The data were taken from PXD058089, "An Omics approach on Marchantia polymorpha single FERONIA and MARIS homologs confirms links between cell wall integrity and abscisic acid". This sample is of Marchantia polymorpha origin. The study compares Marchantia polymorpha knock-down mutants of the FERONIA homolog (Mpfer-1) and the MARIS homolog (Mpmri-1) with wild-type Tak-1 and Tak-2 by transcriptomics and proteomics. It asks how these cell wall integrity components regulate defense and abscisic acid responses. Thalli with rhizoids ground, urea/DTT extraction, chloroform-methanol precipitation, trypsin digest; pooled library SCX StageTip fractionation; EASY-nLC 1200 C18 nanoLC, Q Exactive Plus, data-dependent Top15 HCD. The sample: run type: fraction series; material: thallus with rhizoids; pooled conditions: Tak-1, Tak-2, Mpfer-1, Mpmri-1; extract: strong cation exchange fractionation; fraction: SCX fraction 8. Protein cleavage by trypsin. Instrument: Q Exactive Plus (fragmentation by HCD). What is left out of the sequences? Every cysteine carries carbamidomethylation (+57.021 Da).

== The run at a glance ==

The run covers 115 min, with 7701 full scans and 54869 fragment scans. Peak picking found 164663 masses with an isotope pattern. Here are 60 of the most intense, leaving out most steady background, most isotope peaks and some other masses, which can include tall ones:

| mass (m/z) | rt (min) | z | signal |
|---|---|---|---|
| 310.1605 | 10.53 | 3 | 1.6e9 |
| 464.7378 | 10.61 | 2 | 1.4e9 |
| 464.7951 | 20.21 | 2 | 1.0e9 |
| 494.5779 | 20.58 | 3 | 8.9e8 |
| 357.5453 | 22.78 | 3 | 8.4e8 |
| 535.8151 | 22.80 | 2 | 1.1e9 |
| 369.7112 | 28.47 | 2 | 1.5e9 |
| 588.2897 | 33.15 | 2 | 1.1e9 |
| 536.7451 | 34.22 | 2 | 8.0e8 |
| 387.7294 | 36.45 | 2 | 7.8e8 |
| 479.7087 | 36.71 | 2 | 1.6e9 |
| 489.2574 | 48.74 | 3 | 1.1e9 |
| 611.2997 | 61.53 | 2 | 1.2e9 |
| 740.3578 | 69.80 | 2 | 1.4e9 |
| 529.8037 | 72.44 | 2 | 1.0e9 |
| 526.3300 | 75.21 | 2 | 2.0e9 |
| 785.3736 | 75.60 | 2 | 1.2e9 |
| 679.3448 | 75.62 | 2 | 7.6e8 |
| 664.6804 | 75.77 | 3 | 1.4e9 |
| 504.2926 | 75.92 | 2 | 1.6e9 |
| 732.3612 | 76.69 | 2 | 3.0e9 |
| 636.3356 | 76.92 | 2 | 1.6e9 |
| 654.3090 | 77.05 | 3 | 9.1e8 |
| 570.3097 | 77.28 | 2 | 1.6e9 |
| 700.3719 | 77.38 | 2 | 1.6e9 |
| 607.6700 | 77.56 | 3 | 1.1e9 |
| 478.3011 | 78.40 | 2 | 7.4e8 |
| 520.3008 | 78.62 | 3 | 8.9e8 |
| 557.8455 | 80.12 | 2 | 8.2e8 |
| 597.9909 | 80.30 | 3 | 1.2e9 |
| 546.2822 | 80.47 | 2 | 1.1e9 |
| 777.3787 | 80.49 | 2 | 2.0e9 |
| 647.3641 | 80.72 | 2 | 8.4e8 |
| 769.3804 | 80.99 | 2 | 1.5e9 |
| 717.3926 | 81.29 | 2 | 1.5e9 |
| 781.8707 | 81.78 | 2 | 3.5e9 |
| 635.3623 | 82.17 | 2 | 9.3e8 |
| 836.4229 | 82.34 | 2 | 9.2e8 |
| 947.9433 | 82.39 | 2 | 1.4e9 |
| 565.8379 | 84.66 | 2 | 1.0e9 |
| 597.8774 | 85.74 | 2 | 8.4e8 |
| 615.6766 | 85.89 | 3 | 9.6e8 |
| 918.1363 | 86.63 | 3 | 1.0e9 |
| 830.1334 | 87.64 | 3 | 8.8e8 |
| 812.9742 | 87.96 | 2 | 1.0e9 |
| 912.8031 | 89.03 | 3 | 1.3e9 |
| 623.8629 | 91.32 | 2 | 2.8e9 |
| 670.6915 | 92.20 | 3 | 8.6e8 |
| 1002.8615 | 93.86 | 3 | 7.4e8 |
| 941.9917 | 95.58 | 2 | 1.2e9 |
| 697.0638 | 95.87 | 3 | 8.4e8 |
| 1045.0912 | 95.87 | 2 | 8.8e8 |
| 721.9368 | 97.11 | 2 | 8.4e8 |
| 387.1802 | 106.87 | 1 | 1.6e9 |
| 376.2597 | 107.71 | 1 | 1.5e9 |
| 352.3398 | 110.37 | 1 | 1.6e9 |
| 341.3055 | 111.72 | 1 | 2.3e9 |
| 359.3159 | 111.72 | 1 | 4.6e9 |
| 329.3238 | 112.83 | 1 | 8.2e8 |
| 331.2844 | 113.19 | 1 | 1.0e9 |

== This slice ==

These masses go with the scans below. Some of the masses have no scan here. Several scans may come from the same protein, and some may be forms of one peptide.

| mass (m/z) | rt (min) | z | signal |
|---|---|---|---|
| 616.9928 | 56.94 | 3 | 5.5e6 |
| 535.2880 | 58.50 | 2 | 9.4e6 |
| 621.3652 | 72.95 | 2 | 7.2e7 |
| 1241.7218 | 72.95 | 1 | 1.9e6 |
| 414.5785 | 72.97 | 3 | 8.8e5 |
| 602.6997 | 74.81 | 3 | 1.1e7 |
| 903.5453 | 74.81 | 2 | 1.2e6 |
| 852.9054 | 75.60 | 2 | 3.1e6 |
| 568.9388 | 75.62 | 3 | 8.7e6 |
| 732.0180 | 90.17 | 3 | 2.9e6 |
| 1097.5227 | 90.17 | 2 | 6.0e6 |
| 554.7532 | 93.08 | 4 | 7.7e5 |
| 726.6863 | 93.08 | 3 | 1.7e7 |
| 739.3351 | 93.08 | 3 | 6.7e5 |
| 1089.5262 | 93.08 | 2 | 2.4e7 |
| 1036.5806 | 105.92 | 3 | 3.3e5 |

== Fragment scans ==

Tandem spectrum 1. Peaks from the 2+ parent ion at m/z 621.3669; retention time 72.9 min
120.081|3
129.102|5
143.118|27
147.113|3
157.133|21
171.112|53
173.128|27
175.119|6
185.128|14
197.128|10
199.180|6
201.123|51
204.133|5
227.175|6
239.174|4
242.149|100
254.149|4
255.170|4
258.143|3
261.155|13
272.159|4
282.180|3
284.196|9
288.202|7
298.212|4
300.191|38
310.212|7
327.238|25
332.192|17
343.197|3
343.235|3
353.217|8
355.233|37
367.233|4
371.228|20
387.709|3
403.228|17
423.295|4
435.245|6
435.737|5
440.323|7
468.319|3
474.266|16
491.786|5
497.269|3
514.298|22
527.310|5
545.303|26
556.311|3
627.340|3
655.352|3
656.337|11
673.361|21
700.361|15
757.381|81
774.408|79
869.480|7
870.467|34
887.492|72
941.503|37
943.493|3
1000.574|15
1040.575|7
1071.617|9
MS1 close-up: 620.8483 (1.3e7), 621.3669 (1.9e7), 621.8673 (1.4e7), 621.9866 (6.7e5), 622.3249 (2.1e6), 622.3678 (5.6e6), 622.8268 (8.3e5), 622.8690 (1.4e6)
Peptide call: GLAILTQAAAAGGK (high, 99%)
Source protein: Anamorsin homolog (Mp_5g14280, A0AAF6BI97)
Fragment ions: y1 (147.113), y2 (204.133), y3 (261.155), y4 (332.192), y5 (403.228), y6 (474.266), y7 (545.303), y8 (673.361), y9 (774.408), y9^2 (387.709), y10 (887.492), y11 (1000.574), y12 (1071.617), b2 (171.112), b3 (242.149), b4 (355.233), b5 (468.319), y1-H2O (129.102), y8-NH3 (656.337), y9-NH3 (757.381), y10-H2O (869.480), y10-NH3 (870.467), y10-H2O^2 (435.245), y10-NH3^2 (435.737), y11-H2O^2 (491.786), y12-H2O^2 (527.310), a2 (143.118), a4 (327.238), a5 (440.323), internal LA-CO (157.133), internal LA (185.128), internal IL-CO (199.180), internal IL (227.175), internal LAI (298.212), internal LTQ (343.197)
Further peaks fit a co-eluting peptide: SLVALGGEPEIR/2 at m/z 620.85, with y1 (175.119), b2 (201.123), y2 (288.202), b3 (300.191), b4 (371.228), y4 (514.298), y6 (700.361), y9 (941.503), y10 (1040.575)

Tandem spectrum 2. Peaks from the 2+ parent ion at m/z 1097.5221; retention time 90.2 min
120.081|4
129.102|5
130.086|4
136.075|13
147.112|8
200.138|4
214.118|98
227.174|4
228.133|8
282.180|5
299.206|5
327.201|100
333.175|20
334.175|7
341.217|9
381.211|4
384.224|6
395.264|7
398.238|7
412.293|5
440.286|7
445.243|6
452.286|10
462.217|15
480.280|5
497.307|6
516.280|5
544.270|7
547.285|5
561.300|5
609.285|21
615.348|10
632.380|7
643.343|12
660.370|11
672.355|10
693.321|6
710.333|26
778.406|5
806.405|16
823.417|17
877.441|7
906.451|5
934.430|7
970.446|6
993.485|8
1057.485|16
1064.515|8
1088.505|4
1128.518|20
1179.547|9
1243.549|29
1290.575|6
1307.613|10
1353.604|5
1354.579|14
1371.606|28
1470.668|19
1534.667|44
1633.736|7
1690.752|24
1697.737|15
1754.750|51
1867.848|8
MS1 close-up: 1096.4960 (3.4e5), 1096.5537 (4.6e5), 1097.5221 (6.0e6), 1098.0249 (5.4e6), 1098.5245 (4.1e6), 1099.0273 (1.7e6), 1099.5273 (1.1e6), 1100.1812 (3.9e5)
Peptide call: VNLLGYYQDASM(+15.99)LTFEGEK (high, 99%)
Source protein: NTF2 domain-containing protein (AXG93_3893s1140, A0A176WD17)
Fragment ions: y1 (147.112), y3 (333.175), y4 (462.217), y5 (609.285), y6 (710.333), y7 (823.417), y8 (970.446), y9 (1057.485), y10 (1128.518), y11 (1243.549), y13 (1534.667), y14 (1697.737), y15 (1754.750), y16 (1867.848), b2 (214.118), b3 (327.201), b4 (440.286), b5 (497.307), b6 (660.370), y1-H2O (129.102), y1-NH3 (130.086), y8-CH4SO (906.451), y9-CH4SO (993.485), y10-CH4SO (1064.515), y11-CH4SO (1179.547), y12-CH4SO (1307.613), y13-CH4SO (1470.668), y14-CH4SO (1633.736), y15-CH4SO (1690.752), b5-NH3 (480.280), b6-NH3 (643.343), b7-NH3 (806.405), b12-H2O (1353.604), a3 (299.206), a4 (412.293), parent-H2O^2 (1088.505), internal NL-CO (200.138), internal LL (227.174), internal NL (228.133), internal LGY (334.175), internal NLL (341.217), internal NLLG (398.238), immonium F (120.081), immonium Y (136.075)

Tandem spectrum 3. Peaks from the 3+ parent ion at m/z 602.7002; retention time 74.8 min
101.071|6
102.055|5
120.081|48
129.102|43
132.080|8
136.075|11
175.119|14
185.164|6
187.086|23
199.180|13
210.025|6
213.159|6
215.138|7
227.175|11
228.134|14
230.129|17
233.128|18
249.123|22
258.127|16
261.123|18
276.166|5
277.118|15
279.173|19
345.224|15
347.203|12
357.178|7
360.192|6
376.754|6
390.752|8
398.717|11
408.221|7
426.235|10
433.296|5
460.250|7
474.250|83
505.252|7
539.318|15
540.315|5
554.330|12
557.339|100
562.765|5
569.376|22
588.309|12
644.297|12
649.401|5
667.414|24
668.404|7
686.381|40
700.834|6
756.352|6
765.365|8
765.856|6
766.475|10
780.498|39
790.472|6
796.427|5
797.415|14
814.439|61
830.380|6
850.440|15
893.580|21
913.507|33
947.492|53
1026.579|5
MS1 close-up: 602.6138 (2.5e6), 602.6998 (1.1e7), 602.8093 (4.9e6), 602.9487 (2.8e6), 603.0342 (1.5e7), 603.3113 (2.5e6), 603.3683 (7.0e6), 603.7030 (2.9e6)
Peptide call: ILKPGGTLIVQEPLATR (high, 99%)
Source protein: Anamorsin homolog (Mp_5g14280, A0AAF6BI97)
Fragment ions: y1 (175.119), y2 (276.166), y3 (347.203), y5 (557.339), y5^2 (279.173), y6 (686.381), y7 (814.439), y8 (913.507), b2 (227.175), b7 (667.414), b8 (780.498), b8^2 (390.752), b9 (893.580), y5-NH3 (540.315), y7-H2O (796.427), y7-NH3 (797.415), y7-H2O^2 (398.717), b7-H2O (649.401), a2 (199.180), internal IV-CO (185.164), internal IV (213.159), internal TL (215.138), internal VQ (228.134), internal VQE (357.178), internal PGGTL (426.235), internal PGGTLI (539.318), immonium Q (101.071), immonium E (102.055)

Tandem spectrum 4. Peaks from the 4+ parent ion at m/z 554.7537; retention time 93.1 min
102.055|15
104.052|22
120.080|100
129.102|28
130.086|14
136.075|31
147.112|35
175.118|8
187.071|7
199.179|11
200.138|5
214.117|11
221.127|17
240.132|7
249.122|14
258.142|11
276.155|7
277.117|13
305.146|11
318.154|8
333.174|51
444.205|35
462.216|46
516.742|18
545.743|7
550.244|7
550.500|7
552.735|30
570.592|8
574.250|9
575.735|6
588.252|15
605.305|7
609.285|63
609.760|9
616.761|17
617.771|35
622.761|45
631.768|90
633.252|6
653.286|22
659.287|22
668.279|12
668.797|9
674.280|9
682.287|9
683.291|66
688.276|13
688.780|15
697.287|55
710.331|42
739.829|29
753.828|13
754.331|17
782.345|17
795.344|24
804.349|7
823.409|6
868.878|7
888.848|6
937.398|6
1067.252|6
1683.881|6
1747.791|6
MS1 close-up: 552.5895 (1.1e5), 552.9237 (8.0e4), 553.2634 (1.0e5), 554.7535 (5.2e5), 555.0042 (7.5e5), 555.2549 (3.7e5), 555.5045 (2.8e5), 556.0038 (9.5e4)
Compared with scan 2, the neutral mass is about 21.96 Da heavier. The peaks in common include scan 2's b2, y1, y3, y4, y5, y6 and y7.
Peptide call: VNLLGYYQDASMLTFEGEK with a calcium ion in place of two protons (+37.947 Da); the site is not settled (fairly high, 90%)
Source protein: NTF2 domain-containing protein (AXG93_3893s1140, A0A176WD17)
Fragment ions: y1 (147.112), y2 (276.155), y3 (333.174), y4 (462.216), y5 (609.285), y5^2 (305.146), y6 (710.331), y7 (823.409), y11^2 (633.252), y15^2 (888.848), b2 (214.117), y1-H2O (129.102), y1-NH3 (130.086), y2-H2O (258.142), y4-H2O (444.205), y12-H2O^2 (688.276), parent-H2O^4 (550.244), internal EG (187.071), internal TF-CO (221.127), internal TF (249.122), internal FE (277.117), immonium E (102.055), immonium M (104.052), immonium F (120.080), immonium Y (136.075), parent-H2O^4 iso1 (550.500), y12-H2O^2 iso1 (688.780)

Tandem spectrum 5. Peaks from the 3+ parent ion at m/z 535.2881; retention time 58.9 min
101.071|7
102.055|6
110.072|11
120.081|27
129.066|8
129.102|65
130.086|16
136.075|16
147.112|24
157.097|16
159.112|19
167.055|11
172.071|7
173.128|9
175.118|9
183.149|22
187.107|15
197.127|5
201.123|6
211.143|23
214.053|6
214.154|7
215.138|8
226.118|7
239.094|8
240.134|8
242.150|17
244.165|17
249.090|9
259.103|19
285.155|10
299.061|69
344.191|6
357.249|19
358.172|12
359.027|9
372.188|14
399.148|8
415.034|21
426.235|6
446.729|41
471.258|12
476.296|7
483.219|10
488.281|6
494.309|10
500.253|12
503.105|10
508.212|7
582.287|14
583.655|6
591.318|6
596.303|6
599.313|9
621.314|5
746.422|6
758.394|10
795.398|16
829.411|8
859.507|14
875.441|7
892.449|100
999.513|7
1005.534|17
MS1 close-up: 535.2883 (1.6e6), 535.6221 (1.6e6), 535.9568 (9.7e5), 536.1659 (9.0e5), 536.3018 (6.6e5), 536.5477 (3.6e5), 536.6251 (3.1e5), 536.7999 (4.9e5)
Peptide call: VSGNLQLPGEDHPLK (high, 99%)
Source protein: NTF2 domain-containing protein (AXG93_3893s1140, A0A176WD17)
Fragment ions: y1 (147.112), y3 (357.249), y4 (494.309), y7 (795.398), y8 (892.449), y8^2 (446.729), y9 (1005.534), b2 (187.107), b4 (358.172), b5 (471.258), b6 (599.313), y1-H2O (129.102), y1-NH3 (130.086), y4-H2O (476.296), y5-H2O (591.318), b3-H2O (226.118), b6-NH3 (582.287), a2 (159.112), internal SGN (259.103), internal GNL (285.155), internal SGNL (372.188), internal PGED (399.148), immonium Q (101.071), immonium E (102.055), immonium H (110.072)

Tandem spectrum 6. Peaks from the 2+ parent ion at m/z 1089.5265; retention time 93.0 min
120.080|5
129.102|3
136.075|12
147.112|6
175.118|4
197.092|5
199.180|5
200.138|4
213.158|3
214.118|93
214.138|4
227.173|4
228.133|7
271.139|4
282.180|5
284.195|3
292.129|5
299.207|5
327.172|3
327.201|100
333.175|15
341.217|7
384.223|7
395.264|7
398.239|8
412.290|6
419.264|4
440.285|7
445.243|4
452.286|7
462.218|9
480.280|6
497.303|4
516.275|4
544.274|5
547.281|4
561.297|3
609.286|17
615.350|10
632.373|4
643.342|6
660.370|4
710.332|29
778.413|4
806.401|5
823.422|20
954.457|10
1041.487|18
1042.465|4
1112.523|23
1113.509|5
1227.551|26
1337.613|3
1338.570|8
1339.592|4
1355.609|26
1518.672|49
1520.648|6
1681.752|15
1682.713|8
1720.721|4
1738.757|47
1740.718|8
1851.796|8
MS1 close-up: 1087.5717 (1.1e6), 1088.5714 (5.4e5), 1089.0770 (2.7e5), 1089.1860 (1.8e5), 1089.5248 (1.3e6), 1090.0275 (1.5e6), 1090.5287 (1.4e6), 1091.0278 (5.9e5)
Against scan 2, this peptide measures about 15.99 Da lighter. Recurring here: scan 2's b4, b5, b6, y1, y3, y4, y5 and y6. Moved by the same mass: scan 2's y8 to 954.457, y9 to 1041.487, y10 to 1112.523, y11 to 1227.551, y13 to 1518.672.
Peptide call: VNLLGYYQDASMLTFEGEK (high, 99%)
Source protein: NTF2 domain-containing protein (AXG93_3893s1140, A0A176WD17)
Fragment ions: y1 (147.112), y3 (333.175), y4 (462.218), y5 (609.286), y6 (710.332), y8 (954.457), y9 (1041.487), y10 (1112.523), y11 (1227.551), y13 (1518.672), y15 (1738.757), b2 (214.118), b3 (327.201), b4 (440.285), b5 (497.303), b6 (660.370), y1-H2O (129.102), y12-NH3 (1338.570), b2-NH3 (197.092), b5-NH3 (480.280), b6-NH3 (643.342), b7-NH3 (806.401), b12-H2O (1337.613), a3 (299.207), a4 (412.290), a6 (632.373), internal LL-CO (199.180), internal NL-CO (200.138), internal LL (227.173), internal NL (228.133), internal LLG (284.195), internal YQ (292.129), internal NLL (341.217), internal NLLG (398.239), immonium F (120.080), immonium Y (136.075)

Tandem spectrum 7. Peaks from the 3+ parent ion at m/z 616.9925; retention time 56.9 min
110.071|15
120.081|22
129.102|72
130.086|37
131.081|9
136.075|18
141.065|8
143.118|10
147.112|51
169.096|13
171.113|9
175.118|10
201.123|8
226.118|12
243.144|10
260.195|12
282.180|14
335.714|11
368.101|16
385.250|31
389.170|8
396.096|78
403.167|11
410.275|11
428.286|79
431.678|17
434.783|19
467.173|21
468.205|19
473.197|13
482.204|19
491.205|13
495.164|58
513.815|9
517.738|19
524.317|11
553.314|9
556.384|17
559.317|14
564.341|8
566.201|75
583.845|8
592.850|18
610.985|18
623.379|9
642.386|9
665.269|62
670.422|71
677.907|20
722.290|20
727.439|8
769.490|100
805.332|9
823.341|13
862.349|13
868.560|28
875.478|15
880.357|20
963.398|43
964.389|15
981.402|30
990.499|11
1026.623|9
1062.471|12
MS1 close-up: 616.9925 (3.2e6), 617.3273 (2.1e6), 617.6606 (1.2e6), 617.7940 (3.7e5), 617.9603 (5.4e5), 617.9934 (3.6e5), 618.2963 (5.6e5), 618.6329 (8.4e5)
Peptide call: unknown

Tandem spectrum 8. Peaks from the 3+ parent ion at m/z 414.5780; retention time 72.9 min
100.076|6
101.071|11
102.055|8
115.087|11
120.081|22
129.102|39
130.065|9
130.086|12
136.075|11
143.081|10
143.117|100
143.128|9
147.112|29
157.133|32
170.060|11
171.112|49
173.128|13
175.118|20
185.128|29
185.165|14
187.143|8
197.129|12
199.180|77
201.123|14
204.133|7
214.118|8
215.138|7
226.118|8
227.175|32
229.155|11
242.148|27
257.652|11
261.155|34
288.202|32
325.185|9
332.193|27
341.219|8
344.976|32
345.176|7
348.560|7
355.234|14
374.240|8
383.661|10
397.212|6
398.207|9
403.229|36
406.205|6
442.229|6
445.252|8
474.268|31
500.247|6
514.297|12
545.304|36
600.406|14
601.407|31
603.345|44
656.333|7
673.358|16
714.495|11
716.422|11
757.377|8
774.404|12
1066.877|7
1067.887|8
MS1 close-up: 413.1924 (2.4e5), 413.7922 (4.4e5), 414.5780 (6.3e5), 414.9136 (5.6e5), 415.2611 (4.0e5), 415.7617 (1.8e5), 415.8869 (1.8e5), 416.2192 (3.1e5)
Same neutral mass as scan 1, in a different charge state and at about the same time. The peaks in common include scan 1's y2, y3, y4, y5, y6, y7, y8 and y9.
Peptide call: GLAILTQAAAAGGK (high, 99%)
Source protein: Anamorsin homolog (Mp_5g14280, A0AAF6BI97)
Fragment ions: y1 (147.112), y2 (204.133), y3 (261.155), y4 (332.193), y5 (403.229), y6 (474.268), y7 (545.304), y8 (673.358), y9 (774.404), b2 (171.112), b3 (242.148), b4 (355.234), y1-H2O (129.102), y1-NH3 (130.086), y8-NH3 (656.333), y9-NH3 (757.377), a2 (143.117), internal AAA (214.118), immonium Q (101.071)

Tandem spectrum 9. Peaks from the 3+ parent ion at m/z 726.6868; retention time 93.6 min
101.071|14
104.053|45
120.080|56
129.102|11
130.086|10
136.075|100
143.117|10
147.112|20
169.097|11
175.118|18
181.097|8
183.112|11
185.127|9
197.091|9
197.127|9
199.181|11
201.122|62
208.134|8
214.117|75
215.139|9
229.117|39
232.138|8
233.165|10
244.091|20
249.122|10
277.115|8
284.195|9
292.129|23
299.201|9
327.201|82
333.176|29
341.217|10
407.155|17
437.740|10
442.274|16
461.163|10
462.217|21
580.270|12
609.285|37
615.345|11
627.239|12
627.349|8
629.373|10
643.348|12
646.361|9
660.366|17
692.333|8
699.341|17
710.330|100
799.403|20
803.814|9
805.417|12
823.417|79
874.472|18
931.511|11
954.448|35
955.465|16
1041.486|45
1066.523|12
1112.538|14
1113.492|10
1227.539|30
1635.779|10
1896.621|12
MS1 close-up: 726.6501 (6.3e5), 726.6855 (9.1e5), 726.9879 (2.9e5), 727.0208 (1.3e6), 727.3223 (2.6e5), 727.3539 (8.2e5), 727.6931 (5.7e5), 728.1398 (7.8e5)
Same neutral mass as scan 6, at another charge. The peaks in common include that scan's y3, y4, y5, y6, y8, y9, y10 and y11.
Peptide call: VNLLGYYQDASMLTFEGEK (high, 99%)
Source protein: NTF2 domain-containing protein (AXG93_3893s1140, A0A176WD17)
Fragment ions: y1 (147.112), y3 (333.176), y4 (462.217), y5 (609.285), y6 (710.330), y7 (823.417), y8 (954.448), y9 (1041.486), y10 (1112.538), y11 (1227.539), b2 (214.117), b3 (327.201), b6 (660.366), b9 (1066.523), y1-H2O (129.102), y1-NH3 (130.086), b2-NH3 (197.091), b6-NH3 (643.348), b7-H2O (805.417), a3 (299.201), internal LT-H2O (197.127), internal LT (215.139), internal QD (244.091), internal TF (249.122), internal FE (277.115), internal LLG (284.195), internal YQ (292.129), internal NLL (341.217), internal YQD (407.155), immonium Q (101.071), immonium M (104.053), immonium F (120.080), immonium Y (136.075)

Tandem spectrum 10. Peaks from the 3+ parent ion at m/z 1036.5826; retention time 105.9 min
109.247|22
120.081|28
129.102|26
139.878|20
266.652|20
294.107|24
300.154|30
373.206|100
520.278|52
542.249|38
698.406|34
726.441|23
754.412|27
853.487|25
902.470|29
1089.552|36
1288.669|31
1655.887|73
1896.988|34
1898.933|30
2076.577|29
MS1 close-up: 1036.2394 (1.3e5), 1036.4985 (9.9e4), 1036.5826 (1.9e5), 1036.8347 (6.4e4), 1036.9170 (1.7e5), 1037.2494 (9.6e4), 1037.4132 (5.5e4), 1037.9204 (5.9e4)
Peptide call: GGDAAAVVLVTDVAVLPATVVVWALQAFPEK at M+1 (low, 60%); or anything else (low, 40%)
Source protein: Anamorsin homolog (Mp_5g14280, A0AAF6BI97), if the peptide is right
Fragment ions: y3 (373.206), y4 (520.278), y9 (1089.552), y15 (1655.887), b7 (542.249), b9 (754.412), b10 (853.487), y1-H2O (129.102), immonium F (120.081)

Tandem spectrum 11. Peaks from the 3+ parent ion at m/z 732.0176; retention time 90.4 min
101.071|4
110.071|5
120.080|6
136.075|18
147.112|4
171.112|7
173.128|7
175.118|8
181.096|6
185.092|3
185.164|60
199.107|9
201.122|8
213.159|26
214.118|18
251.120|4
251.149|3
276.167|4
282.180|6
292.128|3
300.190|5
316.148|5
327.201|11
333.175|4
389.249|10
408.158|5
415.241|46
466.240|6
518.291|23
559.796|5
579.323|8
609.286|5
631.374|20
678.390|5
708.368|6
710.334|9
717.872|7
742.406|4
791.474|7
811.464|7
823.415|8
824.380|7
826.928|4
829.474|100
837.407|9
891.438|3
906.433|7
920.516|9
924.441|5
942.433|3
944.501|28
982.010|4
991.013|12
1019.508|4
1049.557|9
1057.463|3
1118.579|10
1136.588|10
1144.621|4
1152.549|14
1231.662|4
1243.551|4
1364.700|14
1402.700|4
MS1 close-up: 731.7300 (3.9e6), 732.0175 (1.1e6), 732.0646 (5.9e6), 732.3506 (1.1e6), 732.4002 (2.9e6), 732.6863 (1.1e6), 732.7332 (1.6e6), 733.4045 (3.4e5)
The same neutral mass as scan 2, at another charge and at about the same time. Recurring here: that scan's b2, b3, y1, y3, y5, y6, y7 and y11.
Peptide call: VNLLGYYQDASM(+15.99)LTFEGEK (fairly high, 90%)
Source protein: NTF2 domain-containing protein (AXG93_3893s1140, A0A176WD17)
Fragment ions: y1 (147.112), y3 (333.175), y5 (609.286), y6 (710.334), y7 (823.415), y11 (1243.551), b2 (214.118), b3 (327.201), y3-NH3 (316.148), immonium Q (101.071), immonium F (120.080), immonium Y (136.075)
Further peaks fit a co-eluting peptide: VLSLQHLEESLDPTIELTR/3 at m/z 731.73, with y1 (175.118), b2 (213.159), y2 (276.167), b3 (300.190), y3 (389.249), y4 (518.291), y5 (631.374), b6 (678.390), b7 (791.474), y7 (829.474), b8 (920.516), y8 (944.501), b9 (1049.557), b10 (1136.588), y10 (1144.621), b12 (1364.700), y12 (1402.700)

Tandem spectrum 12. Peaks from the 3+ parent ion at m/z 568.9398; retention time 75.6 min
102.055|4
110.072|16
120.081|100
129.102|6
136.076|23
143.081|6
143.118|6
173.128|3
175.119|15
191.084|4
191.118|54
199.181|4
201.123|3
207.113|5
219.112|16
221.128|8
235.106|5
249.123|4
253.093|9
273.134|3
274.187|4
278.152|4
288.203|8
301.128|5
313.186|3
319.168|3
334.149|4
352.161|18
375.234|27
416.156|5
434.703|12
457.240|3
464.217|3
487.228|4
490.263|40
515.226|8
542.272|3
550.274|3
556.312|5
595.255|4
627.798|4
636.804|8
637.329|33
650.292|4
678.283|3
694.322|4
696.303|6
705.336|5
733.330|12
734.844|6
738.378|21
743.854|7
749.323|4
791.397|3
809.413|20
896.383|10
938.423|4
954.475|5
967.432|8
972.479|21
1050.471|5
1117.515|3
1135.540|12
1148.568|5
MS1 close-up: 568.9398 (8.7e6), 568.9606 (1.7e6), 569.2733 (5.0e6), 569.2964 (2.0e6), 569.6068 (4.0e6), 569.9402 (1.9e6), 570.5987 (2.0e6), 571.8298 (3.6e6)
Peptide call: AFVDHYYATFDTVR (high, 99%)
Source protein: NTF2 domain-containing protein (AXG93_3893s1140, A0A176WD17)
Fragment ions: y1 (175.119), y2 (274.187), y3 (375.234), y4 (490.263), y5 (637.329), y5^2 (319.168), y6 (738.378), y7 (809.413), y8 (972.479), y9 (1135.540), y10^2 (636.804), y11^2 (694.322), y12^2 (743.854), b2 (219.112), b6 (733.330), b8 (967.432), y7-H2O (791.397), y8-H2O (954.475), y10-H2O^2 (627.798), y12-H2O^2 (734.844), b9-H2O (1050.471), a2 (191.118), a6 (705.336), internal TV-CO (173.128), internal TV (201.123), internal YA-CO (207.113), internal TF-CO (221.128), internal YA (235.106), internal TF (249.123), internal DH (253.093), internal HY-CO (273.134), internal HY (301.128), internal VDH (352.161), internal DHY (416.156), internal VDHY (515.226), immonium H (110.072), immonium F (120.081), immonium Y (136.076)

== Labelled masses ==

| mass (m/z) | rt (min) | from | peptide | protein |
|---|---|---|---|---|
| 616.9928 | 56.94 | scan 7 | unknown | - |
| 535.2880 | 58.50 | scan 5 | VSGNLQLPGEDHPLK | NTF2 domain-containing protein (A0A176WD17) |
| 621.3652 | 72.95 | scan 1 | GLAILTQAAAAGGK | Anamorsin homolog (A0AAF6BI97) |
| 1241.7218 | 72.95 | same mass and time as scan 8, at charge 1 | GLAILTQAAAAGGK | Anamorsin homolog (A0AAF6BI97) |
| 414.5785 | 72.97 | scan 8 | GLAILTQAAAAGGK | Anamorsin homolog (A0AAF6BI97) |
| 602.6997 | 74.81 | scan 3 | ILKPGGTLIVQEPLATR | Anamorsin homolog (A0AAF6BI97) |
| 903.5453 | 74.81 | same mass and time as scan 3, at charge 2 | ILKPGGTLIVQEPLATR | Anamorsin homolog (A0AAF6BI97) |
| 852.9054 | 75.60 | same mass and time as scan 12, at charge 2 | AFVDHYYATFDTVR | NTF2 domain-containing protein (A0A176WD17) |
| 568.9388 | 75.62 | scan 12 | AFVDHYYATFDTVR | NTF2 domain-containing protein (A0A176WD17) |
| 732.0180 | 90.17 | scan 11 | VNLLGYYQDASM(+15.99)LTFEGEK | NTF2 domain-containing protein (A0A176WD17) |
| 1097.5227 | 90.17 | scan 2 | VNLLGYYQDASM(+15.99)LTFEGEK | NTF2 domain-containing protein (A0A176WD17) |
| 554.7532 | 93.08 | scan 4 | VNLLGYYQDASMLTFEGEK, carrying a calcium ion in place of two protons (+37.947 Da) at an undetermined site | NTF2 domain-containing protein (A0A176WD17) |
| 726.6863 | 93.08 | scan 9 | VNLLGYYQDASMLTFEGEK | NTF2 domain-containing protein (A0A176WD17) |
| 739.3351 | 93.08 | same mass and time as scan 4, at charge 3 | VNLLGYYQDASMLTFEGEK with a calcium ion in place of two protons (+37.947 Da); the site is not settled | NTF2 domain-containing protein (A0A176WD17) |
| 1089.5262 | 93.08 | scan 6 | VNLLGYYQDASMLTFEGEK | NTF2 domain-containing protein (A0A176WD17) |
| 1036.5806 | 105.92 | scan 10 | GGDAAAVVLVTDVAVLPATVVVWALQAFPEK at M+1 (uncertain) | Anamorsin homolog (A0AAF6BI97), if the peptide is right |

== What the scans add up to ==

- Scans 1, 3 and 8: 2 peptides of Anamorsin homolog (Mp_5g14280, A0AAF6BI97). These scans cover residues 38-51 and 83-99 of its 336 residues. Scan 10 may belong here too.
- Scans 2, 4, 5, 6, 9, 11 and 12: 3 peptides of NTF2 domain-containing protein (AXG93_3893s1140, A0A176WD17). These scans cover residues 128-160 and 201-215 of its 235 residues.